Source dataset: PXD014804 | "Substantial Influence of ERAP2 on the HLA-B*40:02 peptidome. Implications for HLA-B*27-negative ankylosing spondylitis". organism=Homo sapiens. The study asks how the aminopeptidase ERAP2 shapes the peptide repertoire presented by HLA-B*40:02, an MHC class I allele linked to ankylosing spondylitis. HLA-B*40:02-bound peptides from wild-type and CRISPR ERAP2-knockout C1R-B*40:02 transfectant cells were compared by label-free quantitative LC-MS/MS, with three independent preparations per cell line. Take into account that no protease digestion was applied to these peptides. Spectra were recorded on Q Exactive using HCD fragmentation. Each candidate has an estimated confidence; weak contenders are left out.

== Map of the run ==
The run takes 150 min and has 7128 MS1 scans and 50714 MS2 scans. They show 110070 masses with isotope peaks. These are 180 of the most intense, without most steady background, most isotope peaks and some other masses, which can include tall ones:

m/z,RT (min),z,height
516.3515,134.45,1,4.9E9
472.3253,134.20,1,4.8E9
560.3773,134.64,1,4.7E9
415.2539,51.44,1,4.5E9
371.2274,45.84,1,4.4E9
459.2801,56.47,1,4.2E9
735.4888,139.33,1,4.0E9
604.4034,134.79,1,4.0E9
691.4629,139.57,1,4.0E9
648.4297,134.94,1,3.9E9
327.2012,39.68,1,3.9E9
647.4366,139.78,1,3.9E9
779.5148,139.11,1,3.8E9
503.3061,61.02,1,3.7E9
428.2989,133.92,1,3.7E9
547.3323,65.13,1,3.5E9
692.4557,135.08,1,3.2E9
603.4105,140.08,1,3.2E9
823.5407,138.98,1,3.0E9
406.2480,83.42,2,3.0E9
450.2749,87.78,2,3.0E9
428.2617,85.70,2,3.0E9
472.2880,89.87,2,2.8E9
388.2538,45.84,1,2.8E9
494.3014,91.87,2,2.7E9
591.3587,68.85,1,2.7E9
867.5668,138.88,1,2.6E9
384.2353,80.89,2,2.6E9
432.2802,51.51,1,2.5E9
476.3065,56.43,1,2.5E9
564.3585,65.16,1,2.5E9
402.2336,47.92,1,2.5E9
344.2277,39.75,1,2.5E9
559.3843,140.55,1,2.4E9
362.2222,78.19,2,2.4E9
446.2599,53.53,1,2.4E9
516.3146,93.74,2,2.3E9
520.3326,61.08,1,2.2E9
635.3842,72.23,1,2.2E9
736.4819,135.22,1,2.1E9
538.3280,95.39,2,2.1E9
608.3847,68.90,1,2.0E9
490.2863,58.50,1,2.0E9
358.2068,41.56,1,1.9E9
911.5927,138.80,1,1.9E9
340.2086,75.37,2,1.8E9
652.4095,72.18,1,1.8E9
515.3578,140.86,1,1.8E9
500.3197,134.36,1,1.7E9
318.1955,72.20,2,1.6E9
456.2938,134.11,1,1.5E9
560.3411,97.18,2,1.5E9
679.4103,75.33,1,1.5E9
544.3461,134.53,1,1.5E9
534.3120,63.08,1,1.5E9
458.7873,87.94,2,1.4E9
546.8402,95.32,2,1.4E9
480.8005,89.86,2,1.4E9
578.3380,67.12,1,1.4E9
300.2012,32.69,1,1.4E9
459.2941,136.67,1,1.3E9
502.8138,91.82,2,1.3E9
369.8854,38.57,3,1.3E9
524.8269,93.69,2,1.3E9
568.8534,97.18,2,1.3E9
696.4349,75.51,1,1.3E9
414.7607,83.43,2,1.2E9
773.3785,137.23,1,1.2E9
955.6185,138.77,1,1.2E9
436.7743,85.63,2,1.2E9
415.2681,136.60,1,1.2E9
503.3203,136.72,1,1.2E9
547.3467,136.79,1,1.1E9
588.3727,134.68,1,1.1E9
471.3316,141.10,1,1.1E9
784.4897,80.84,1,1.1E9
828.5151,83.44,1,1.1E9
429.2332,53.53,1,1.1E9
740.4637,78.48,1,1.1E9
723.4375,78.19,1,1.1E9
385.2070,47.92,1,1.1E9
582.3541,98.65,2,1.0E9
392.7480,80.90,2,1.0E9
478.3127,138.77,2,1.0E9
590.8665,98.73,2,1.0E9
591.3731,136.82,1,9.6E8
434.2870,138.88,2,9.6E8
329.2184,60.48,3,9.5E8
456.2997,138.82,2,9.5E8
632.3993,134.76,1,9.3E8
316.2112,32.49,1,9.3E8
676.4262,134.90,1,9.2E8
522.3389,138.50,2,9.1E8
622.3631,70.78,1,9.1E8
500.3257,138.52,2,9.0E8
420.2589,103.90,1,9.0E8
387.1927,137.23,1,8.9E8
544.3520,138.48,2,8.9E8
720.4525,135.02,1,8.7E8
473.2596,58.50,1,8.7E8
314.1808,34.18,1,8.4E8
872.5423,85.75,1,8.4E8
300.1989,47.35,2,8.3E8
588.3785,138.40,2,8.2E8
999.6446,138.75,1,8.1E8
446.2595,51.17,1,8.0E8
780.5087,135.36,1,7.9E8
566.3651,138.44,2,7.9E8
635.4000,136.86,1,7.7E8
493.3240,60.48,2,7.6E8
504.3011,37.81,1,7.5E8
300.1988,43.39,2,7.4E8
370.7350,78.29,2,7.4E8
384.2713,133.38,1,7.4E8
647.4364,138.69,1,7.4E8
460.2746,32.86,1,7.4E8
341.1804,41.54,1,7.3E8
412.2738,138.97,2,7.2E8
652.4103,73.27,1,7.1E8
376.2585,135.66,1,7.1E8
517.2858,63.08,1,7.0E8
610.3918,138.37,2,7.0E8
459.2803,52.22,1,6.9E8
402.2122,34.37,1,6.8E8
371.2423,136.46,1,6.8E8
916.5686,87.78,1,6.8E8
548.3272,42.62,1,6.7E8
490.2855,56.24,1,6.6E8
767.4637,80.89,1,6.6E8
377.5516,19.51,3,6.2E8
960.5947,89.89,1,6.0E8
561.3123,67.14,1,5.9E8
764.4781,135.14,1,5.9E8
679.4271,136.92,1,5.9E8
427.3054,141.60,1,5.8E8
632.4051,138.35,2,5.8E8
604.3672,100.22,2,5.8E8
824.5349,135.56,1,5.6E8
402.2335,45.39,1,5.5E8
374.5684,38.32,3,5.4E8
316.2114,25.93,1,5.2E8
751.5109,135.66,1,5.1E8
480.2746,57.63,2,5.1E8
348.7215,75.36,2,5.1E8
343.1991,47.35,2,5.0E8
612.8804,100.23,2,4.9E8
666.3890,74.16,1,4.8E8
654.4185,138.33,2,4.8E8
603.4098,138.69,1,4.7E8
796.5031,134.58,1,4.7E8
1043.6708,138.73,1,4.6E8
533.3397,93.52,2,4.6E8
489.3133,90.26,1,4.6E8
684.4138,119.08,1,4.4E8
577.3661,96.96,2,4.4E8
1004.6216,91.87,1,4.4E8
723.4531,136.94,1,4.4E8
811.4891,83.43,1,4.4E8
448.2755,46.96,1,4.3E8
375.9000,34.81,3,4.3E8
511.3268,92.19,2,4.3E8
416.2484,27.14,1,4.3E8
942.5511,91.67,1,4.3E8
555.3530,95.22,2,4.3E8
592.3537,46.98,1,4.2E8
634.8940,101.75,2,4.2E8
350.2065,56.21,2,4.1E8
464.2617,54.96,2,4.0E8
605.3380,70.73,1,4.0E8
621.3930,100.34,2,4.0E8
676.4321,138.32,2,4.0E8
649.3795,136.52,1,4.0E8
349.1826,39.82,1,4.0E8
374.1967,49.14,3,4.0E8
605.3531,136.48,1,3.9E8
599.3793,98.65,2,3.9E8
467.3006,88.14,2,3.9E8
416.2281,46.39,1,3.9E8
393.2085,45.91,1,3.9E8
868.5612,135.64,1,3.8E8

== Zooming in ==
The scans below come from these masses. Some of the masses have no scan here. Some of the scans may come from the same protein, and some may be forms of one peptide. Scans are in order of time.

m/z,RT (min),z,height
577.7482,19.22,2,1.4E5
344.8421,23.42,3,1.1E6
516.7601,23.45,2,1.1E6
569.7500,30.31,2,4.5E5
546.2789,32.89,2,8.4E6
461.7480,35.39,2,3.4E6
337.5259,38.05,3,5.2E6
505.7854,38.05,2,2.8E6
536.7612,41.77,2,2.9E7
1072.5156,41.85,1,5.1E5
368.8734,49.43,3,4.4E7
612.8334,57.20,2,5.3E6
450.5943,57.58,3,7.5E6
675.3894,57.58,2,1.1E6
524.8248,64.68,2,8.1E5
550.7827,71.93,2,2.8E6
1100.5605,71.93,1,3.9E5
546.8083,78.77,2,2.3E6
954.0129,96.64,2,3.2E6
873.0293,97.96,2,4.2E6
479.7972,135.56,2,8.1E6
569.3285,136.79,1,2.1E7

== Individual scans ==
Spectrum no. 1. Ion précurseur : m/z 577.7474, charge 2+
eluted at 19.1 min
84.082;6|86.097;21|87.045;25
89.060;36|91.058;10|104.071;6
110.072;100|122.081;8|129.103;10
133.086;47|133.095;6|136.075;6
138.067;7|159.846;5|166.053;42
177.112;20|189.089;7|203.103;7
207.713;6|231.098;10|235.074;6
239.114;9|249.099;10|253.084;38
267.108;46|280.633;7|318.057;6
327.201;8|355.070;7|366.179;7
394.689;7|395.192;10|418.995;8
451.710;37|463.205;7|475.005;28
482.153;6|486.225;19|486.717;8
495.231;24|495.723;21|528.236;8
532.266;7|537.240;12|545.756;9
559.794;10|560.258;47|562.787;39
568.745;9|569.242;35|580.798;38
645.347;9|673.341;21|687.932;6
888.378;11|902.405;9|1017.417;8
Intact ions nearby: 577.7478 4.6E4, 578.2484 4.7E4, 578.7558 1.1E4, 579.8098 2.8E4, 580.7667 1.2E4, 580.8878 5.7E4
Suggested sequence: HEVGHIDNSM(ox) (near certain, 99%)
Ion assignments:
86.097	immonium L/I
110.072	immonium H
166.053	y_1
189.089	y_2-CH4SO
235.074	y_2-H2O
239.114	a_2
249.099	b_2-H2O
253.084	y_2
267.108	b_2
280.633	b_5 2+
366.179	b_3
394.689	b_7 2+
451.710	b_8 2+
482.153	y_4
486.225	b_9-H2O 2+
486.717	b_9-NH3 2+
495.231	b_9 2+
532.266	a_5
560.258	b_5
568.745	precursor-H2O 2+
569.242	precursor-NH3 2+
645.347	a_6
673.341	b_6
888.378	y_8
902.405	b_8
1017.417	y_9

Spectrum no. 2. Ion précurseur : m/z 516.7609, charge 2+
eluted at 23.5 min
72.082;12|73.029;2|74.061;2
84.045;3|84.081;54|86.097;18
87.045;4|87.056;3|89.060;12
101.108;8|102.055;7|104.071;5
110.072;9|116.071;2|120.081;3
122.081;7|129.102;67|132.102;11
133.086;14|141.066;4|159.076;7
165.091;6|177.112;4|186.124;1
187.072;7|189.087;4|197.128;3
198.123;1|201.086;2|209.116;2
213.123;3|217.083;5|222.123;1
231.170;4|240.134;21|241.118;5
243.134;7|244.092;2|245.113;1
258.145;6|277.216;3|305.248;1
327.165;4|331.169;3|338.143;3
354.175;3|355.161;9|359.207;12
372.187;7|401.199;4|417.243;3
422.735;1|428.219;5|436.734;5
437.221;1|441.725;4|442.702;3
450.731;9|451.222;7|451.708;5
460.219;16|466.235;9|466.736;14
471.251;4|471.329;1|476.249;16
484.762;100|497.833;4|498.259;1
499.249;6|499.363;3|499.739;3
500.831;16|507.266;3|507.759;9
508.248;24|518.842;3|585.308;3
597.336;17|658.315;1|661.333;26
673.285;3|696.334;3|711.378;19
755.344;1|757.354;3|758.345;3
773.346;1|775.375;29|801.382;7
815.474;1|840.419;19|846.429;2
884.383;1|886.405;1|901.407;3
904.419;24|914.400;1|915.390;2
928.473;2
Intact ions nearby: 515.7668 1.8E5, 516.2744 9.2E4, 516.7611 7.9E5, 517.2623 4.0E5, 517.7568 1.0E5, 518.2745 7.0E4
Suggested sequence: KENPM(ox)REL (near certain, 99%)
Ion assignments:
84.045	immonium E-H2O
84.081	immonium K-NH3
86.097	immonium L/I
87.056	immonium N
101.108	a_1
102.055	immonium E
132.102	y_1
240.134	b_2-H2O
241.118	b_2-NH3
243.134	y_2-H2O
258.145	b_2
331.169	y_5 2+
354.175	b_3-H2O
355.161	b_3-NH3
372.187	b_3
401.199	internal PM(ox)R
417.243	y_3
442.702	b_7-NH3 2+
484.762	precursor-CH4SO 2+
507.759	precursor-H2O 2+
508.248	precursor-NH3 2+
597.336	y_5-CH4SO
661.333	y_5
711.378	y_6-CH4SO
755.344	b_6-NH3
757.354	y_6-H2O
758.345	y_6-NH3
775.375	y_6
840.419	y_7-CH4SO
884.383	b_7-NH3
886.405	y_7-H2O
901.407	b_7
904.419	y_7

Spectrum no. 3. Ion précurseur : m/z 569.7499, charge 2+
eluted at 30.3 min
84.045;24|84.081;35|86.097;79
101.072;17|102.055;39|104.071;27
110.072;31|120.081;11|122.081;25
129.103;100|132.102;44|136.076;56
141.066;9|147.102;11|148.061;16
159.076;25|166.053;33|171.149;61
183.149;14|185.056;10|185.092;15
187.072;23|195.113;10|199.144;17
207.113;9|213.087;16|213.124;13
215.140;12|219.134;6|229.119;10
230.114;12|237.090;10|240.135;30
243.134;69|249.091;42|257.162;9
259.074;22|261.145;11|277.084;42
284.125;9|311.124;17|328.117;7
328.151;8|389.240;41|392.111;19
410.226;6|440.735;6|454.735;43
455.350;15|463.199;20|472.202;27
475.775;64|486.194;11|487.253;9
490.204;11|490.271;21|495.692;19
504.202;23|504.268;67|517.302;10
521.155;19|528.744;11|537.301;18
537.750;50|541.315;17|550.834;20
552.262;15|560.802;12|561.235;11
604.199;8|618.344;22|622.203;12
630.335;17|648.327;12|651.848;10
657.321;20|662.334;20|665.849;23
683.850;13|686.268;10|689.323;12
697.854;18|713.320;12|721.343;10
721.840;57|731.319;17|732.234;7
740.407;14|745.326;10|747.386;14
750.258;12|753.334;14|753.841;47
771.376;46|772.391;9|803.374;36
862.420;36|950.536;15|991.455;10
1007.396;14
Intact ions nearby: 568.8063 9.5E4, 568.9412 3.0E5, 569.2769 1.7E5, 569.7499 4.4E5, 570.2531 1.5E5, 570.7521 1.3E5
Suggested sequence: M(ox)EDETQKEL (near certain, 99%)
Ion assignments:
84.045	immonium E-H2O
84.081	immonium K-NH3
86.097	immonium L/I
101.072	immonium Q
102.055	immonium E
132.102	y_1
213.087	b_2-CH4SO
243.134	y_2-H2O
249.091	a_2
259.074	b_2-H2O
261.145	y_2
277.084	b_2
389.240	y_3
392.111	b_3
487.253	internal ETQK
495.692	b_8-NH3 2+
504.202	b_8 2+
517.302	y_4
521.155	b_4
537.750	precursor-CH4SO 2+
561.235	precursor-NH3 2+
618.344	y_5
622.203	b_5
747.386	y_6
750.258	b_6
862.420	y_7
991.455	y_8
1007.396	b_8

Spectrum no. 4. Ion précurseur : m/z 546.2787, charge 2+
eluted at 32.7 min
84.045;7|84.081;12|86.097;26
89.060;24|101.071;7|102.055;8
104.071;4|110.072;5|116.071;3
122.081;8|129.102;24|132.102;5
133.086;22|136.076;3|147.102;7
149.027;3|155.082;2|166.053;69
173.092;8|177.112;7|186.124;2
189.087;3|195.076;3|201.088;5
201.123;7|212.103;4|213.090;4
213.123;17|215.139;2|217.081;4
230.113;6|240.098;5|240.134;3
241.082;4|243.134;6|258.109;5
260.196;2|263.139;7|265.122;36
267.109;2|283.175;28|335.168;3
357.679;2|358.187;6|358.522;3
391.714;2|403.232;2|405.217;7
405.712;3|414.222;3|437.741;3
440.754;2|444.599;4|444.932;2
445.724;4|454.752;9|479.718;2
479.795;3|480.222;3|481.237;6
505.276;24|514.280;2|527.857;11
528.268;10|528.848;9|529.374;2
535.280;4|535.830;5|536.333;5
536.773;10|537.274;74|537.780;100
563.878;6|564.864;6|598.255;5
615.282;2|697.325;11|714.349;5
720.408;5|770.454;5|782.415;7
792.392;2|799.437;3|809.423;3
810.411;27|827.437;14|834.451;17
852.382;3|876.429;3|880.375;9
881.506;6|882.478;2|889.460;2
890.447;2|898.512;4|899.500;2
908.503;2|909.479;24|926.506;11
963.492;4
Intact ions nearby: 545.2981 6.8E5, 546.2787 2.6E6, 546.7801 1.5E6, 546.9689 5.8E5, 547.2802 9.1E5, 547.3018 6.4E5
Suggested sequence: QENSRVIVM(ox) (near certain, 99%)
Ion assignments:
84.045	immonium E-H2O
86.097	immonium L/I
101.071	a_1
102.055	immonium E
166.053	y_1
201.123	y_2-CH4SO
230.113	a_2
240.098	b_2-H2O
241.082	b_2-NH3
258.109	b_2
265.122	y_2
357.679	b_6 2+
405.217	b_7-H2O 2+
405.712	b_7-NH3 2+
414.222	b_7 2+
454.752	b_8-H2O 2+
514.280	precursor-CH4SO 2+
537.274	precursor-H2O 2+
598.255	b_5-NH3
615.282	b_5
697.325	b_6-NH3
714.349	b_6
720.408	y_6
770.454	y_7-CH4SO
799.437	a_7
809.423	b_7-H2O
810.411	b_7-NH3
827.437	b_7
834.451	y_7
898.512	a_8
899.500	y_8-CH4SO
908.503	b_8-H2O
909.479	b_8-NH3
926.506	b_8
963.492	y_8

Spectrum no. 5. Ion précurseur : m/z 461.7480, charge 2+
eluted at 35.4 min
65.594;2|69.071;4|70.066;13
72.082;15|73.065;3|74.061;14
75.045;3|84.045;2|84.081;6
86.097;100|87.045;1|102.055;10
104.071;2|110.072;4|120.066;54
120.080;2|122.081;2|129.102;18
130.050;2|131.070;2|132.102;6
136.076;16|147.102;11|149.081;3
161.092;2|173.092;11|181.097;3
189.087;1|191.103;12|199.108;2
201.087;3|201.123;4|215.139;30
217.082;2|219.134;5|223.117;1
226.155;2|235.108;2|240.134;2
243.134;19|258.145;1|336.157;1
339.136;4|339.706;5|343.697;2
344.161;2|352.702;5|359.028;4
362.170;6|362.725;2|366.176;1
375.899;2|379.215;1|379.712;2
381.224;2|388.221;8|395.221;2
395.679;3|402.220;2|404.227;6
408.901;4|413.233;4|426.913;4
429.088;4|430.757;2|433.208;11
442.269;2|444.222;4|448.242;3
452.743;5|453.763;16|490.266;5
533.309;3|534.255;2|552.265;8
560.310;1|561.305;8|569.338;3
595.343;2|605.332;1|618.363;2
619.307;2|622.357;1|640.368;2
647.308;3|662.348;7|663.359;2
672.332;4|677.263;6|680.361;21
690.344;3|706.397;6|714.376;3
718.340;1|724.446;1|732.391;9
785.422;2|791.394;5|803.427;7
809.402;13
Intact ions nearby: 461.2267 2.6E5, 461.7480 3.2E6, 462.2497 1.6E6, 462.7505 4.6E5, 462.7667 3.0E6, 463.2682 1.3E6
Suggested sequence: IEKPTYAT (near certain, 99%)
Ion assignments:
70.066	immonium P
74.061	immonium T
84.045	immonium E-H2O
84.081	immonium K-NH3
86.097	immonium L/I
102.055	y_1-H2O
120.066	y_1
136.076	immonium Y
173.092	y_2-H2O
181.097	internal PT-H2O
191.103	y_2
199.108	internal PT
215.139	a_2
226.155	internal KP
235.108	internal YA
240.134	internal EK-H2O
243.134	b_2
258.145	internal EK
336.157	y_3-H2O
344.161	internal PTY-H2O
362.170	internal PTY
402.220	b_7 2+
433.208	internal PTYA
452.743	precursor-H2O 2+
490.266	internal KPTY
534.255	y_5-H2O
552.265	y_5
569.338	b_5
662.348	y_6-H2O
680.361	y_6
714.376	b_6-H2O
732.391	b_6
785.422	b_7-H2O
791.394	y_7-H2O
803.427	b_7
809.402	y_7

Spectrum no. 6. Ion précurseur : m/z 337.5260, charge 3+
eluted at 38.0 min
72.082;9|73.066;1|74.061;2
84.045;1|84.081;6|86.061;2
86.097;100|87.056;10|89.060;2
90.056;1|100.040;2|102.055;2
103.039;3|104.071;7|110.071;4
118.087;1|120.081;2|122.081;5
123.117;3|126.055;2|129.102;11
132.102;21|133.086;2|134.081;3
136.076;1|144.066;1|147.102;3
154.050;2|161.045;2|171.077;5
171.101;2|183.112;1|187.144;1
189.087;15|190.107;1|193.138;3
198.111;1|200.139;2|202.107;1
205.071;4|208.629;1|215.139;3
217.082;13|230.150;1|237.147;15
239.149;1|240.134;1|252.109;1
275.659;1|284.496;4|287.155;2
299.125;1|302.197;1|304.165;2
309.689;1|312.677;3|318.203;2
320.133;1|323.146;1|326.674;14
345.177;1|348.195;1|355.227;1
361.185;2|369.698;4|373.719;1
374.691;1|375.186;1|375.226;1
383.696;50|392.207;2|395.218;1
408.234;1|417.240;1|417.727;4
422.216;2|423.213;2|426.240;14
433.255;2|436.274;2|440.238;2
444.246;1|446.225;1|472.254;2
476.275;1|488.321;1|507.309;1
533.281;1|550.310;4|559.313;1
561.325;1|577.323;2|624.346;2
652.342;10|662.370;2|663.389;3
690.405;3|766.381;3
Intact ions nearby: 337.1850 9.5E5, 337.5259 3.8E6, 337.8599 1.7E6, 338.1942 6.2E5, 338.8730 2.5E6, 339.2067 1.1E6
Suggested sequence: SEKVAHNIL (near certain, 99%)
Ion assignments:
72.082	immonium V
84.045	immonium E-H2O
84.081	immonium K-NH3
86.097	immonium L/I
87.056	immonium N
102.055	immonium E
110.071	immonium H
132.102	y_1
189.087	a_2
217.082	b_2
240.134	y_4-NH3 2+
252.109	internal HN
323.146	internal AHN
326.674	b_6 2+
345.177	b_3
374.691	b_7-H2O 2+
375.186	b_7-NH3 2+
383.696	b_7 2+
422.216	internal VAHN
440.238	b_8 2+
444.246	b_4
624.346	a_6
652.342	b_6
766.381	b_7

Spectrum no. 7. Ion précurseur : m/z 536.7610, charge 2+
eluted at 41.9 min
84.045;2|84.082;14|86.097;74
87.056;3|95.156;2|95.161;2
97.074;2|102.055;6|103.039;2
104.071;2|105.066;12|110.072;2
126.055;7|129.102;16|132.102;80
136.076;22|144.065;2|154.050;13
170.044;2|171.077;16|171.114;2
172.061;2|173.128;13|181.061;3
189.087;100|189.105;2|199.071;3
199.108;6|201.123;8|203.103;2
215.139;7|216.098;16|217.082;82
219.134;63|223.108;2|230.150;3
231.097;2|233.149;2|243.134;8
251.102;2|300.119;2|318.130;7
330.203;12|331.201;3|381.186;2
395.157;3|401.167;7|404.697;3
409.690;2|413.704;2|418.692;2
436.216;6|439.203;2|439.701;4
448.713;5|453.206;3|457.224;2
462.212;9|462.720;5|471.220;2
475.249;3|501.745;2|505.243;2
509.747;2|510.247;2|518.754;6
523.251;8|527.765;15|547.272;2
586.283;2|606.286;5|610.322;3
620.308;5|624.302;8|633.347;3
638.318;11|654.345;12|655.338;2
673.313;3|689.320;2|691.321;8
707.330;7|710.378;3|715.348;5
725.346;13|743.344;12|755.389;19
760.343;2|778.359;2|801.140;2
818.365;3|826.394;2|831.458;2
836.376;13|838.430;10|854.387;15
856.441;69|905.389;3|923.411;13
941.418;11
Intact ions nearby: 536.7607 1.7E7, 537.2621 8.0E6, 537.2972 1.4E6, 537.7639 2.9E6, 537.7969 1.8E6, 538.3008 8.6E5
Suggested sequence: SETTKGSYSL (near certain, 99%)
Ion assignments:
84.045	immonium E-H2O
84.082	immonium K-NH3
86.097	immonium L/I
102.055	immonium E
132.102	y_1
136.076	immonium Y
189.087	a_2
199.071	b_2-H2O
201.123	y_2-H2O
203.103	internal TT
217.082	b_2
219.134	y_2
223.108	internal SY-CO
230.150	internal TK
231.097	internal ET
251.102	internal SY
300.119	b_3-H2O
318.130	b_3
395.157	internal GSYS
401.167	b_4-H2O
418.692	b_8-H2O 2+
436.216	internal KGSY
462.212	b_9-H2O 2+
547.272	b_5
586.283	b_6-H2O
654.345	y_6
673.313	b_7-H2O
691.321	b_7
755.389	y_7
826.394	a_8
836.376	b_8-H2O
838.430	y_8-H2O
854.387	b_8
856.441	y_8
923.411	b_9-H2O
941.418	b_9

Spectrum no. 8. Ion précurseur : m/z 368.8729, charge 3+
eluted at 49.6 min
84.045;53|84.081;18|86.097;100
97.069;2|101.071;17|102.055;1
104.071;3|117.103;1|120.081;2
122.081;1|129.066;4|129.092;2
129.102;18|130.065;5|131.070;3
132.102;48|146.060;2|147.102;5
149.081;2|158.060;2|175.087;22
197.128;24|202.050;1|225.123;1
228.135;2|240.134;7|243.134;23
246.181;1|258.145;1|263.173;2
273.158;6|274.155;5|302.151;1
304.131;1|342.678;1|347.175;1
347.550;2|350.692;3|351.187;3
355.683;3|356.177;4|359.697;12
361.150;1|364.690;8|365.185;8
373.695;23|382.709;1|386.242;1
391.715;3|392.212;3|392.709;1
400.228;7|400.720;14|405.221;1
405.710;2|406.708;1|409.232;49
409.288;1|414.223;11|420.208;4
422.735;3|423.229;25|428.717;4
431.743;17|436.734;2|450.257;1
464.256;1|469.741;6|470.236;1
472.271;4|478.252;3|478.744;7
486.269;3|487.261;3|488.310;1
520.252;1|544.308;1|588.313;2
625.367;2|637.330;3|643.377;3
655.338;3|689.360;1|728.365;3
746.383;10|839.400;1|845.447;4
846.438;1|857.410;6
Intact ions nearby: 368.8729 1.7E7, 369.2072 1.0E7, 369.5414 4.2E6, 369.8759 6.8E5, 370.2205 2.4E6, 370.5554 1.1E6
Suggested sequence: unidentified

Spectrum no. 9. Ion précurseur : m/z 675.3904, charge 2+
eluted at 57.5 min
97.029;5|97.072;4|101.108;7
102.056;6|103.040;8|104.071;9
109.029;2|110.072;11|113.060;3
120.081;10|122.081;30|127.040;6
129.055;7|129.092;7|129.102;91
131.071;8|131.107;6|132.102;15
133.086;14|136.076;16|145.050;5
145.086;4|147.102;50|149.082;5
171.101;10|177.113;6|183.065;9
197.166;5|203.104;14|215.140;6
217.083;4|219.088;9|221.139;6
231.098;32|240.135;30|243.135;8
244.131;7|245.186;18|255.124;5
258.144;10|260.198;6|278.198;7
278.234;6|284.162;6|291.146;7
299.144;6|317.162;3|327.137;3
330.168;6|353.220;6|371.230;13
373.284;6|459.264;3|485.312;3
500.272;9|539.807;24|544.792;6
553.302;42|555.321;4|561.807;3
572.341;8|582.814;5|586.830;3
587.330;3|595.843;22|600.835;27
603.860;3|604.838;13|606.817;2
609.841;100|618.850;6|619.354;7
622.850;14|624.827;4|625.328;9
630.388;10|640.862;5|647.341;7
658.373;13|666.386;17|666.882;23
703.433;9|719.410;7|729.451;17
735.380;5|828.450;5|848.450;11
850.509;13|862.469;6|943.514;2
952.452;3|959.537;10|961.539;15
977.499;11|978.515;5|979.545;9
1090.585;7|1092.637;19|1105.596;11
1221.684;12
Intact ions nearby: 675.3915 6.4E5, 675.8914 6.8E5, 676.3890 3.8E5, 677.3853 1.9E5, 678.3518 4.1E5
Suggested sequence: KELEFSKDKIL (near certain, 99%)
Ion assignments:
101.108	a_1
102.056	immonium E
120.081	immonium F
132.102	y_1
240.135	b_2-H2O
245.186	y_2
258.144	b_2
353.220	b_3-H2O
371.230	b_3
373.284	y_3
485.312	internal KDKI
500.272	b_4
544.792	b_9-NH3 2+
553.302	b_9 2+
600.835	b_10-H2O 2+
609.841	b_10 2+
647.341	b_5
666.386	precursor-H2O 2+
666.882	precursor-NH3 2+
703.433	y_6
850.509	y_7
862.469	b_7
961.539	y_8-H2O
977.499	b_8
979.545	y_8
1092.637	y_9
1105.596	b_9
1221.684	y_10

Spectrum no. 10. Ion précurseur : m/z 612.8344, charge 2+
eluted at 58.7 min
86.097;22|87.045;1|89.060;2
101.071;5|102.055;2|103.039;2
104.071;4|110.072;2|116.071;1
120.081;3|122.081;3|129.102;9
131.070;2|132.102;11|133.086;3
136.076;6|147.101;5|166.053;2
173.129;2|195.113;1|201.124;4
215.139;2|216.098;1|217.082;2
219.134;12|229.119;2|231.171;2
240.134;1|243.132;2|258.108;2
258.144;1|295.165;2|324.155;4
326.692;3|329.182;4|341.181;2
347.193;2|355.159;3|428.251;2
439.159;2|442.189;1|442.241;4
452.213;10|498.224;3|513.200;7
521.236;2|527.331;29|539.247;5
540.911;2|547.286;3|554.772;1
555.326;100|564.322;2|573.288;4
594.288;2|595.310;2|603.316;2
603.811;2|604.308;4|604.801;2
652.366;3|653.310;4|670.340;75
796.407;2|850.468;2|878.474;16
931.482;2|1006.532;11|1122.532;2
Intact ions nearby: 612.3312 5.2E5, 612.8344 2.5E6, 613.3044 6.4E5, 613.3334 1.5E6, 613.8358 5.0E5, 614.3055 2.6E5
Suggested sequence: REVGIPPEQSL (near certain, 99%)
Ion assignments:
86.097	immonium L/I
101.071	immonium Q
102.055	immonium E
132.102	y_1
195.113	internal PP
201.124	y_2-H2O
216.098	internal QS
219.134	y_2
229.119	internal EV
258.108	internal EQ
324.155	internal PPE
326.692	b_6 2+
329.182	y_3-H2O
347.193	y_3
355.159	internal PEQ
442.241	b_4
452.213	internal PPEQ
527.331	a_5
539.247	internal PPEQS
547.286	b_10 2+
555.326	b_5
573.288	y_5
653.310	y_6-NH3
670.340	y_6
878.474	b_8
1006.532	b_9

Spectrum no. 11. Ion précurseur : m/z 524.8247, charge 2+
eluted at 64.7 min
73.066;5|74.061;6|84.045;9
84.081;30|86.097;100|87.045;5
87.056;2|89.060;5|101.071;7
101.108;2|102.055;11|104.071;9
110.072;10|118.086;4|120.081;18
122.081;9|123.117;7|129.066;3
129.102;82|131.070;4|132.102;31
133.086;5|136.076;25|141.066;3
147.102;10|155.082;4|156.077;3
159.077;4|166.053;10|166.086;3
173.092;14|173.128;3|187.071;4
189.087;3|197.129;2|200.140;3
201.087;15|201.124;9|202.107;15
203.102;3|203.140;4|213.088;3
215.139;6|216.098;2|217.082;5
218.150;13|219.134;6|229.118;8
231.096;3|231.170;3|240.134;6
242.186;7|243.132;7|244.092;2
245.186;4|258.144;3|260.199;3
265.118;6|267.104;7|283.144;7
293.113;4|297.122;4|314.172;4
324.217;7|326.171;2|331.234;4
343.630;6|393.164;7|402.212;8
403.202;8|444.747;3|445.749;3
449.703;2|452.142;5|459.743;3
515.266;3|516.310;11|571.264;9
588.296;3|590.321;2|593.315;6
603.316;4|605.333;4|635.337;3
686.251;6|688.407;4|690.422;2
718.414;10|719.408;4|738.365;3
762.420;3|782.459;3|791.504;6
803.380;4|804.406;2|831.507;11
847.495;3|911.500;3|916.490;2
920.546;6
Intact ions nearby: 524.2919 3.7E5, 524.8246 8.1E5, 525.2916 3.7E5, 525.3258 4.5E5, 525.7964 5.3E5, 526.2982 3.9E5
Suggested sequence: KEYLAILKA (near certain, 99%)
Ion assignments:
84.045	immonium E-H2O
84.081	immonium K-NH3
86.097	immonium L/I
101.108	a_1
102.055	immonium E
136.076	immonium Y
200.140	y_2-H2O
201.124	y_2-NH3
218.150	y_2
240.134	b_2-H2O
258.144	b_2
331.234	y_3
403.202	b_3-H2O
516.310	precursor-NH3 2+
588.296	b_5-NH3
605.333	b_5
690.422	a_6
718.414	b_6
791.504	y_7
920.546	y_8

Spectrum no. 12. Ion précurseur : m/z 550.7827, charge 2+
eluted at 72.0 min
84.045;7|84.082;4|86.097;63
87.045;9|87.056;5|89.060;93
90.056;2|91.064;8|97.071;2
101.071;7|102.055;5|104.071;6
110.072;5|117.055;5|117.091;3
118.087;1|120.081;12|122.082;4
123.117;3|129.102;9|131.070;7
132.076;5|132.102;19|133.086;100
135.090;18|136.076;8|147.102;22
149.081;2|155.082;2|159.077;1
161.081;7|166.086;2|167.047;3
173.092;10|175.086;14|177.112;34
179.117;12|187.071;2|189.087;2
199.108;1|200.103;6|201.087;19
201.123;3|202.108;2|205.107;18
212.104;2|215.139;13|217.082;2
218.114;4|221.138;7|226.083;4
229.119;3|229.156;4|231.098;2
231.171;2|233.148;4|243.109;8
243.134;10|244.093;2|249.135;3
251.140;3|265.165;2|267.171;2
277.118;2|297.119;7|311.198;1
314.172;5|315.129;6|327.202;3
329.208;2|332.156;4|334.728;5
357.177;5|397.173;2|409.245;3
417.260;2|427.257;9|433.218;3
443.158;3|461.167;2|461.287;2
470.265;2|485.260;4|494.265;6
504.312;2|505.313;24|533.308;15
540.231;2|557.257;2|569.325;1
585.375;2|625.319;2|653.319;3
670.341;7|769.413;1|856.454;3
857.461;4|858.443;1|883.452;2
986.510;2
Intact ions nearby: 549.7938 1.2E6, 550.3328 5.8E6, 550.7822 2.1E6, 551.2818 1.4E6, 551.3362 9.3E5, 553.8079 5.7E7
Suggested sequence: AELENLVNQA (near certain, 99%)
Ion assignments:
84.045	immonium E-H2O
86.097	immonium L/I
87.056	immonium N
90.056	y_1
101.071	immonium Q
102.055	immonium E
173.092	a_2
200.103	y_2-H2O
201.087	b_2
218.114	y_2
314.172	b_3
315.129	y_3-NH3
332.156	y_3
540.231	b_5-NH3
557.257	b_5
653.319	b_6-NH3
670.341	b_6
769.413	b_7
883.452	b_8

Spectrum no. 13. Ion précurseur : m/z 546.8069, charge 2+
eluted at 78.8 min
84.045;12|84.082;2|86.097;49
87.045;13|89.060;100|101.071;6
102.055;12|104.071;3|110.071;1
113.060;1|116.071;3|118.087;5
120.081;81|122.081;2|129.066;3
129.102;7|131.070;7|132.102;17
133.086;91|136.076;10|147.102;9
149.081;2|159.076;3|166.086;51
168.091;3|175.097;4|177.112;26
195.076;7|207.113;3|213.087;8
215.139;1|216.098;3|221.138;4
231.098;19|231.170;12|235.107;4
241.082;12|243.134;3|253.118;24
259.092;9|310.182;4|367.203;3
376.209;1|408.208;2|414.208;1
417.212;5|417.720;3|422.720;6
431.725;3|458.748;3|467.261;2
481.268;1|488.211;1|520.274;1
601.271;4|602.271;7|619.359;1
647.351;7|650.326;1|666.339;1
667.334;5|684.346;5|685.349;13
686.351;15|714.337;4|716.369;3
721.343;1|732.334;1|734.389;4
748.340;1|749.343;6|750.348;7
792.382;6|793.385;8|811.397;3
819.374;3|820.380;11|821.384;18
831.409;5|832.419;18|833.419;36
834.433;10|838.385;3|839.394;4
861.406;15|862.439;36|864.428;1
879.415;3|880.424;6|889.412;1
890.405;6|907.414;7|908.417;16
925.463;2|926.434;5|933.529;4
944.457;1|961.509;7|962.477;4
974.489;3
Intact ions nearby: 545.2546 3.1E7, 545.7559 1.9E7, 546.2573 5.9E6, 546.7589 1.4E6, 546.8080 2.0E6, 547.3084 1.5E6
Suggested sequence: TERFLSQVL (likely, 75%)
Ion assignments:
84.045	immonium E-H2O
86.097	immonium L/I
101.071	immonium Q
102.055	immonium E
120.081	immonium F
132.102	y_1
213.087	b_2-H2O
231.098	b_2
231.170	y_2
422.720	b_7-H2O 2+
431.725	b_7 2+
619.359	a_5
647.351	b_5
716.369	b_6-H2O
734.389	b_6
862.439	b_7
961.509	b_8

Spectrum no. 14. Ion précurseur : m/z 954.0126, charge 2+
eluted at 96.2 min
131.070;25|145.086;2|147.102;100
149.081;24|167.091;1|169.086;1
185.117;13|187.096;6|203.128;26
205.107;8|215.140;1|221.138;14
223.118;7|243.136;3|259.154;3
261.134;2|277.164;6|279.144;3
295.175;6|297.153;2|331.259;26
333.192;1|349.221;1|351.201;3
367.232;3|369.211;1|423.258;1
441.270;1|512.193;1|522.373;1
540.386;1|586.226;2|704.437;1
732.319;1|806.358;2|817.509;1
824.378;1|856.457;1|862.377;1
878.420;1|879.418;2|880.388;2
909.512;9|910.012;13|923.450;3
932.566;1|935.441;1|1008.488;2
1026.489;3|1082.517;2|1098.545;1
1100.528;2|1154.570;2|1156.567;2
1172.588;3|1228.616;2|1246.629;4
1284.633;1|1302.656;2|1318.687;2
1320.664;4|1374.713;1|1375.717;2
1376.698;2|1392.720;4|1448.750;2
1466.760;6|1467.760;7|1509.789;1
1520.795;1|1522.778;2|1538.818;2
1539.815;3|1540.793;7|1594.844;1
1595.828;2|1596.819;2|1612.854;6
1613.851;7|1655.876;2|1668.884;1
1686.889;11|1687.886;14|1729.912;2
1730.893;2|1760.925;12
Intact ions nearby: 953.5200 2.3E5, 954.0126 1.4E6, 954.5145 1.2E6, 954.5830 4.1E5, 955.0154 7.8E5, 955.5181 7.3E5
Suggested sequence: no peptide assigned

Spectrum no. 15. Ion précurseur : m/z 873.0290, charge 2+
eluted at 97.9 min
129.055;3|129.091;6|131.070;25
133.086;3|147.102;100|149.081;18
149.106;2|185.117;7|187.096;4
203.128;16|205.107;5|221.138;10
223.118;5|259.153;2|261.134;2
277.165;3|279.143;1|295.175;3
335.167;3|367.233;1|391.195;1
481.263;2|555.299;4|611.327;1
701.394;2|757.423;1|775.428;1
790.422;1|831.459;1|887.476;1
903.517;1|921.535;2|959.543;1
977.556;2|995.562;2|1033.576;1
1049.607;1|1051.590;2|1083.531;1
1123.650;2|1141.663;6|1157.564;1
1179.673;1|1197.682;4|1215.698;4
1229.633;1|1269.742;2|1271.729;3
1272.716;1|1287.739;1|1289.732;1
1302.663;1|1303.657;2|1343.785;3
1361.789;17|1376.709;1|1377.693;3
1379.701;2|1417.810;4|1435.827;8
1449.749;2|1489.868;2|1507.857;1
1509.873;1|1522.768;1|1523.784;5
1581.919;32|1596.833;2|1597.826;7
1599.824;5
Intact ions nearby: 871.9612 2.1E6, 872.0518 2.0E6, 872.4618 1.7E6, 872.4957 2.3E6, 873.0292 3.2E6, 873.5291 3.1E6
Suggested sequence: none found

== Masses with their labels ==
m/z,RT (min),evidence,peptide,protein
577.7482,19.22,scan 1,HEVGHIDNSM(ox),ERGIC1
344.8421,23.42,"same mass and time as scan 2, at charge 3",KENPM(ox)REL,RPL11
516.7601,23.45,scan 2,KENPM(ox)REL,RPL11
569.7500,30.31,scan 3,M(ox)EDETQKEL,PITPNB
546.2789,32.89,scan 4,QENSRVIVM(ox),PTPN6 (or a close relative)
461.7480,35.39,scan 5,IEKPTYAT,ACTR3
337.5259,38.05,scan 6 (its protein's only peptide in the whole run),SEKVAHNIL,SPART (rests on one peptide)
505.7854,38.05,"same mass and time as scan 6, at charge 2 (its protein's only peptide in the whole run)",SEKVAHNIL,SPART (rests on one peptide)
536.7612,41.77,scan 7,SETTKGSYSL,HCK
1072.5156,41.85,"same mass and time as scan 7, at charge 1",SETTKGSYSL,HCK
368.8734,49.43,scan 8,no label,-
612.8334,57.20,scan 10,REVGIPPEQSL,ACTR3 (or a close relative)
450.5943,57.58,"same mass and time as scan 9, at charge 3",KELEFSKDKIL,YME1L1
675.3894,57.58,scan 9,KELEFSKDKIL,YME1L1
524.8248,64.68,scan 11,KEYLAILKA,ASPM
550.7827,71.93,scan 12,AELENLVNQA,YME1L1
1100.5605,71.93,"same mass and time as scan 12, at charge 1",AELENLVNQA,YME1L1
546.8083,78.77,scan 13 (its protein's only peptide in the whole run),TERFLSQVL (uncertain),"TCIRG1, if the peptide is right (rests on one peptide)"
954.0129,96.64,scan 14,no label,-
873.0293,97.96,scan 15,no label,-
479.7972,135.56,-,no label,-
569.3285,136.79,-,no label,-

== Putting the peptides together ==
- Scans 5 and 10: 2 peptides of Actin-related protein 3 (ACTR3, P61158). These scans cover residues 67-74 and 211-221 of its 418 residues. 1 of the peptides could also come from a close relative.
- Scans 9 and 12: 2 peptides of ATP-dependent zinc metalloprotease YME1L1 (YME1L1, Q96TA2). These scans cover residues 544-553 and 568-578 of its 773 residues.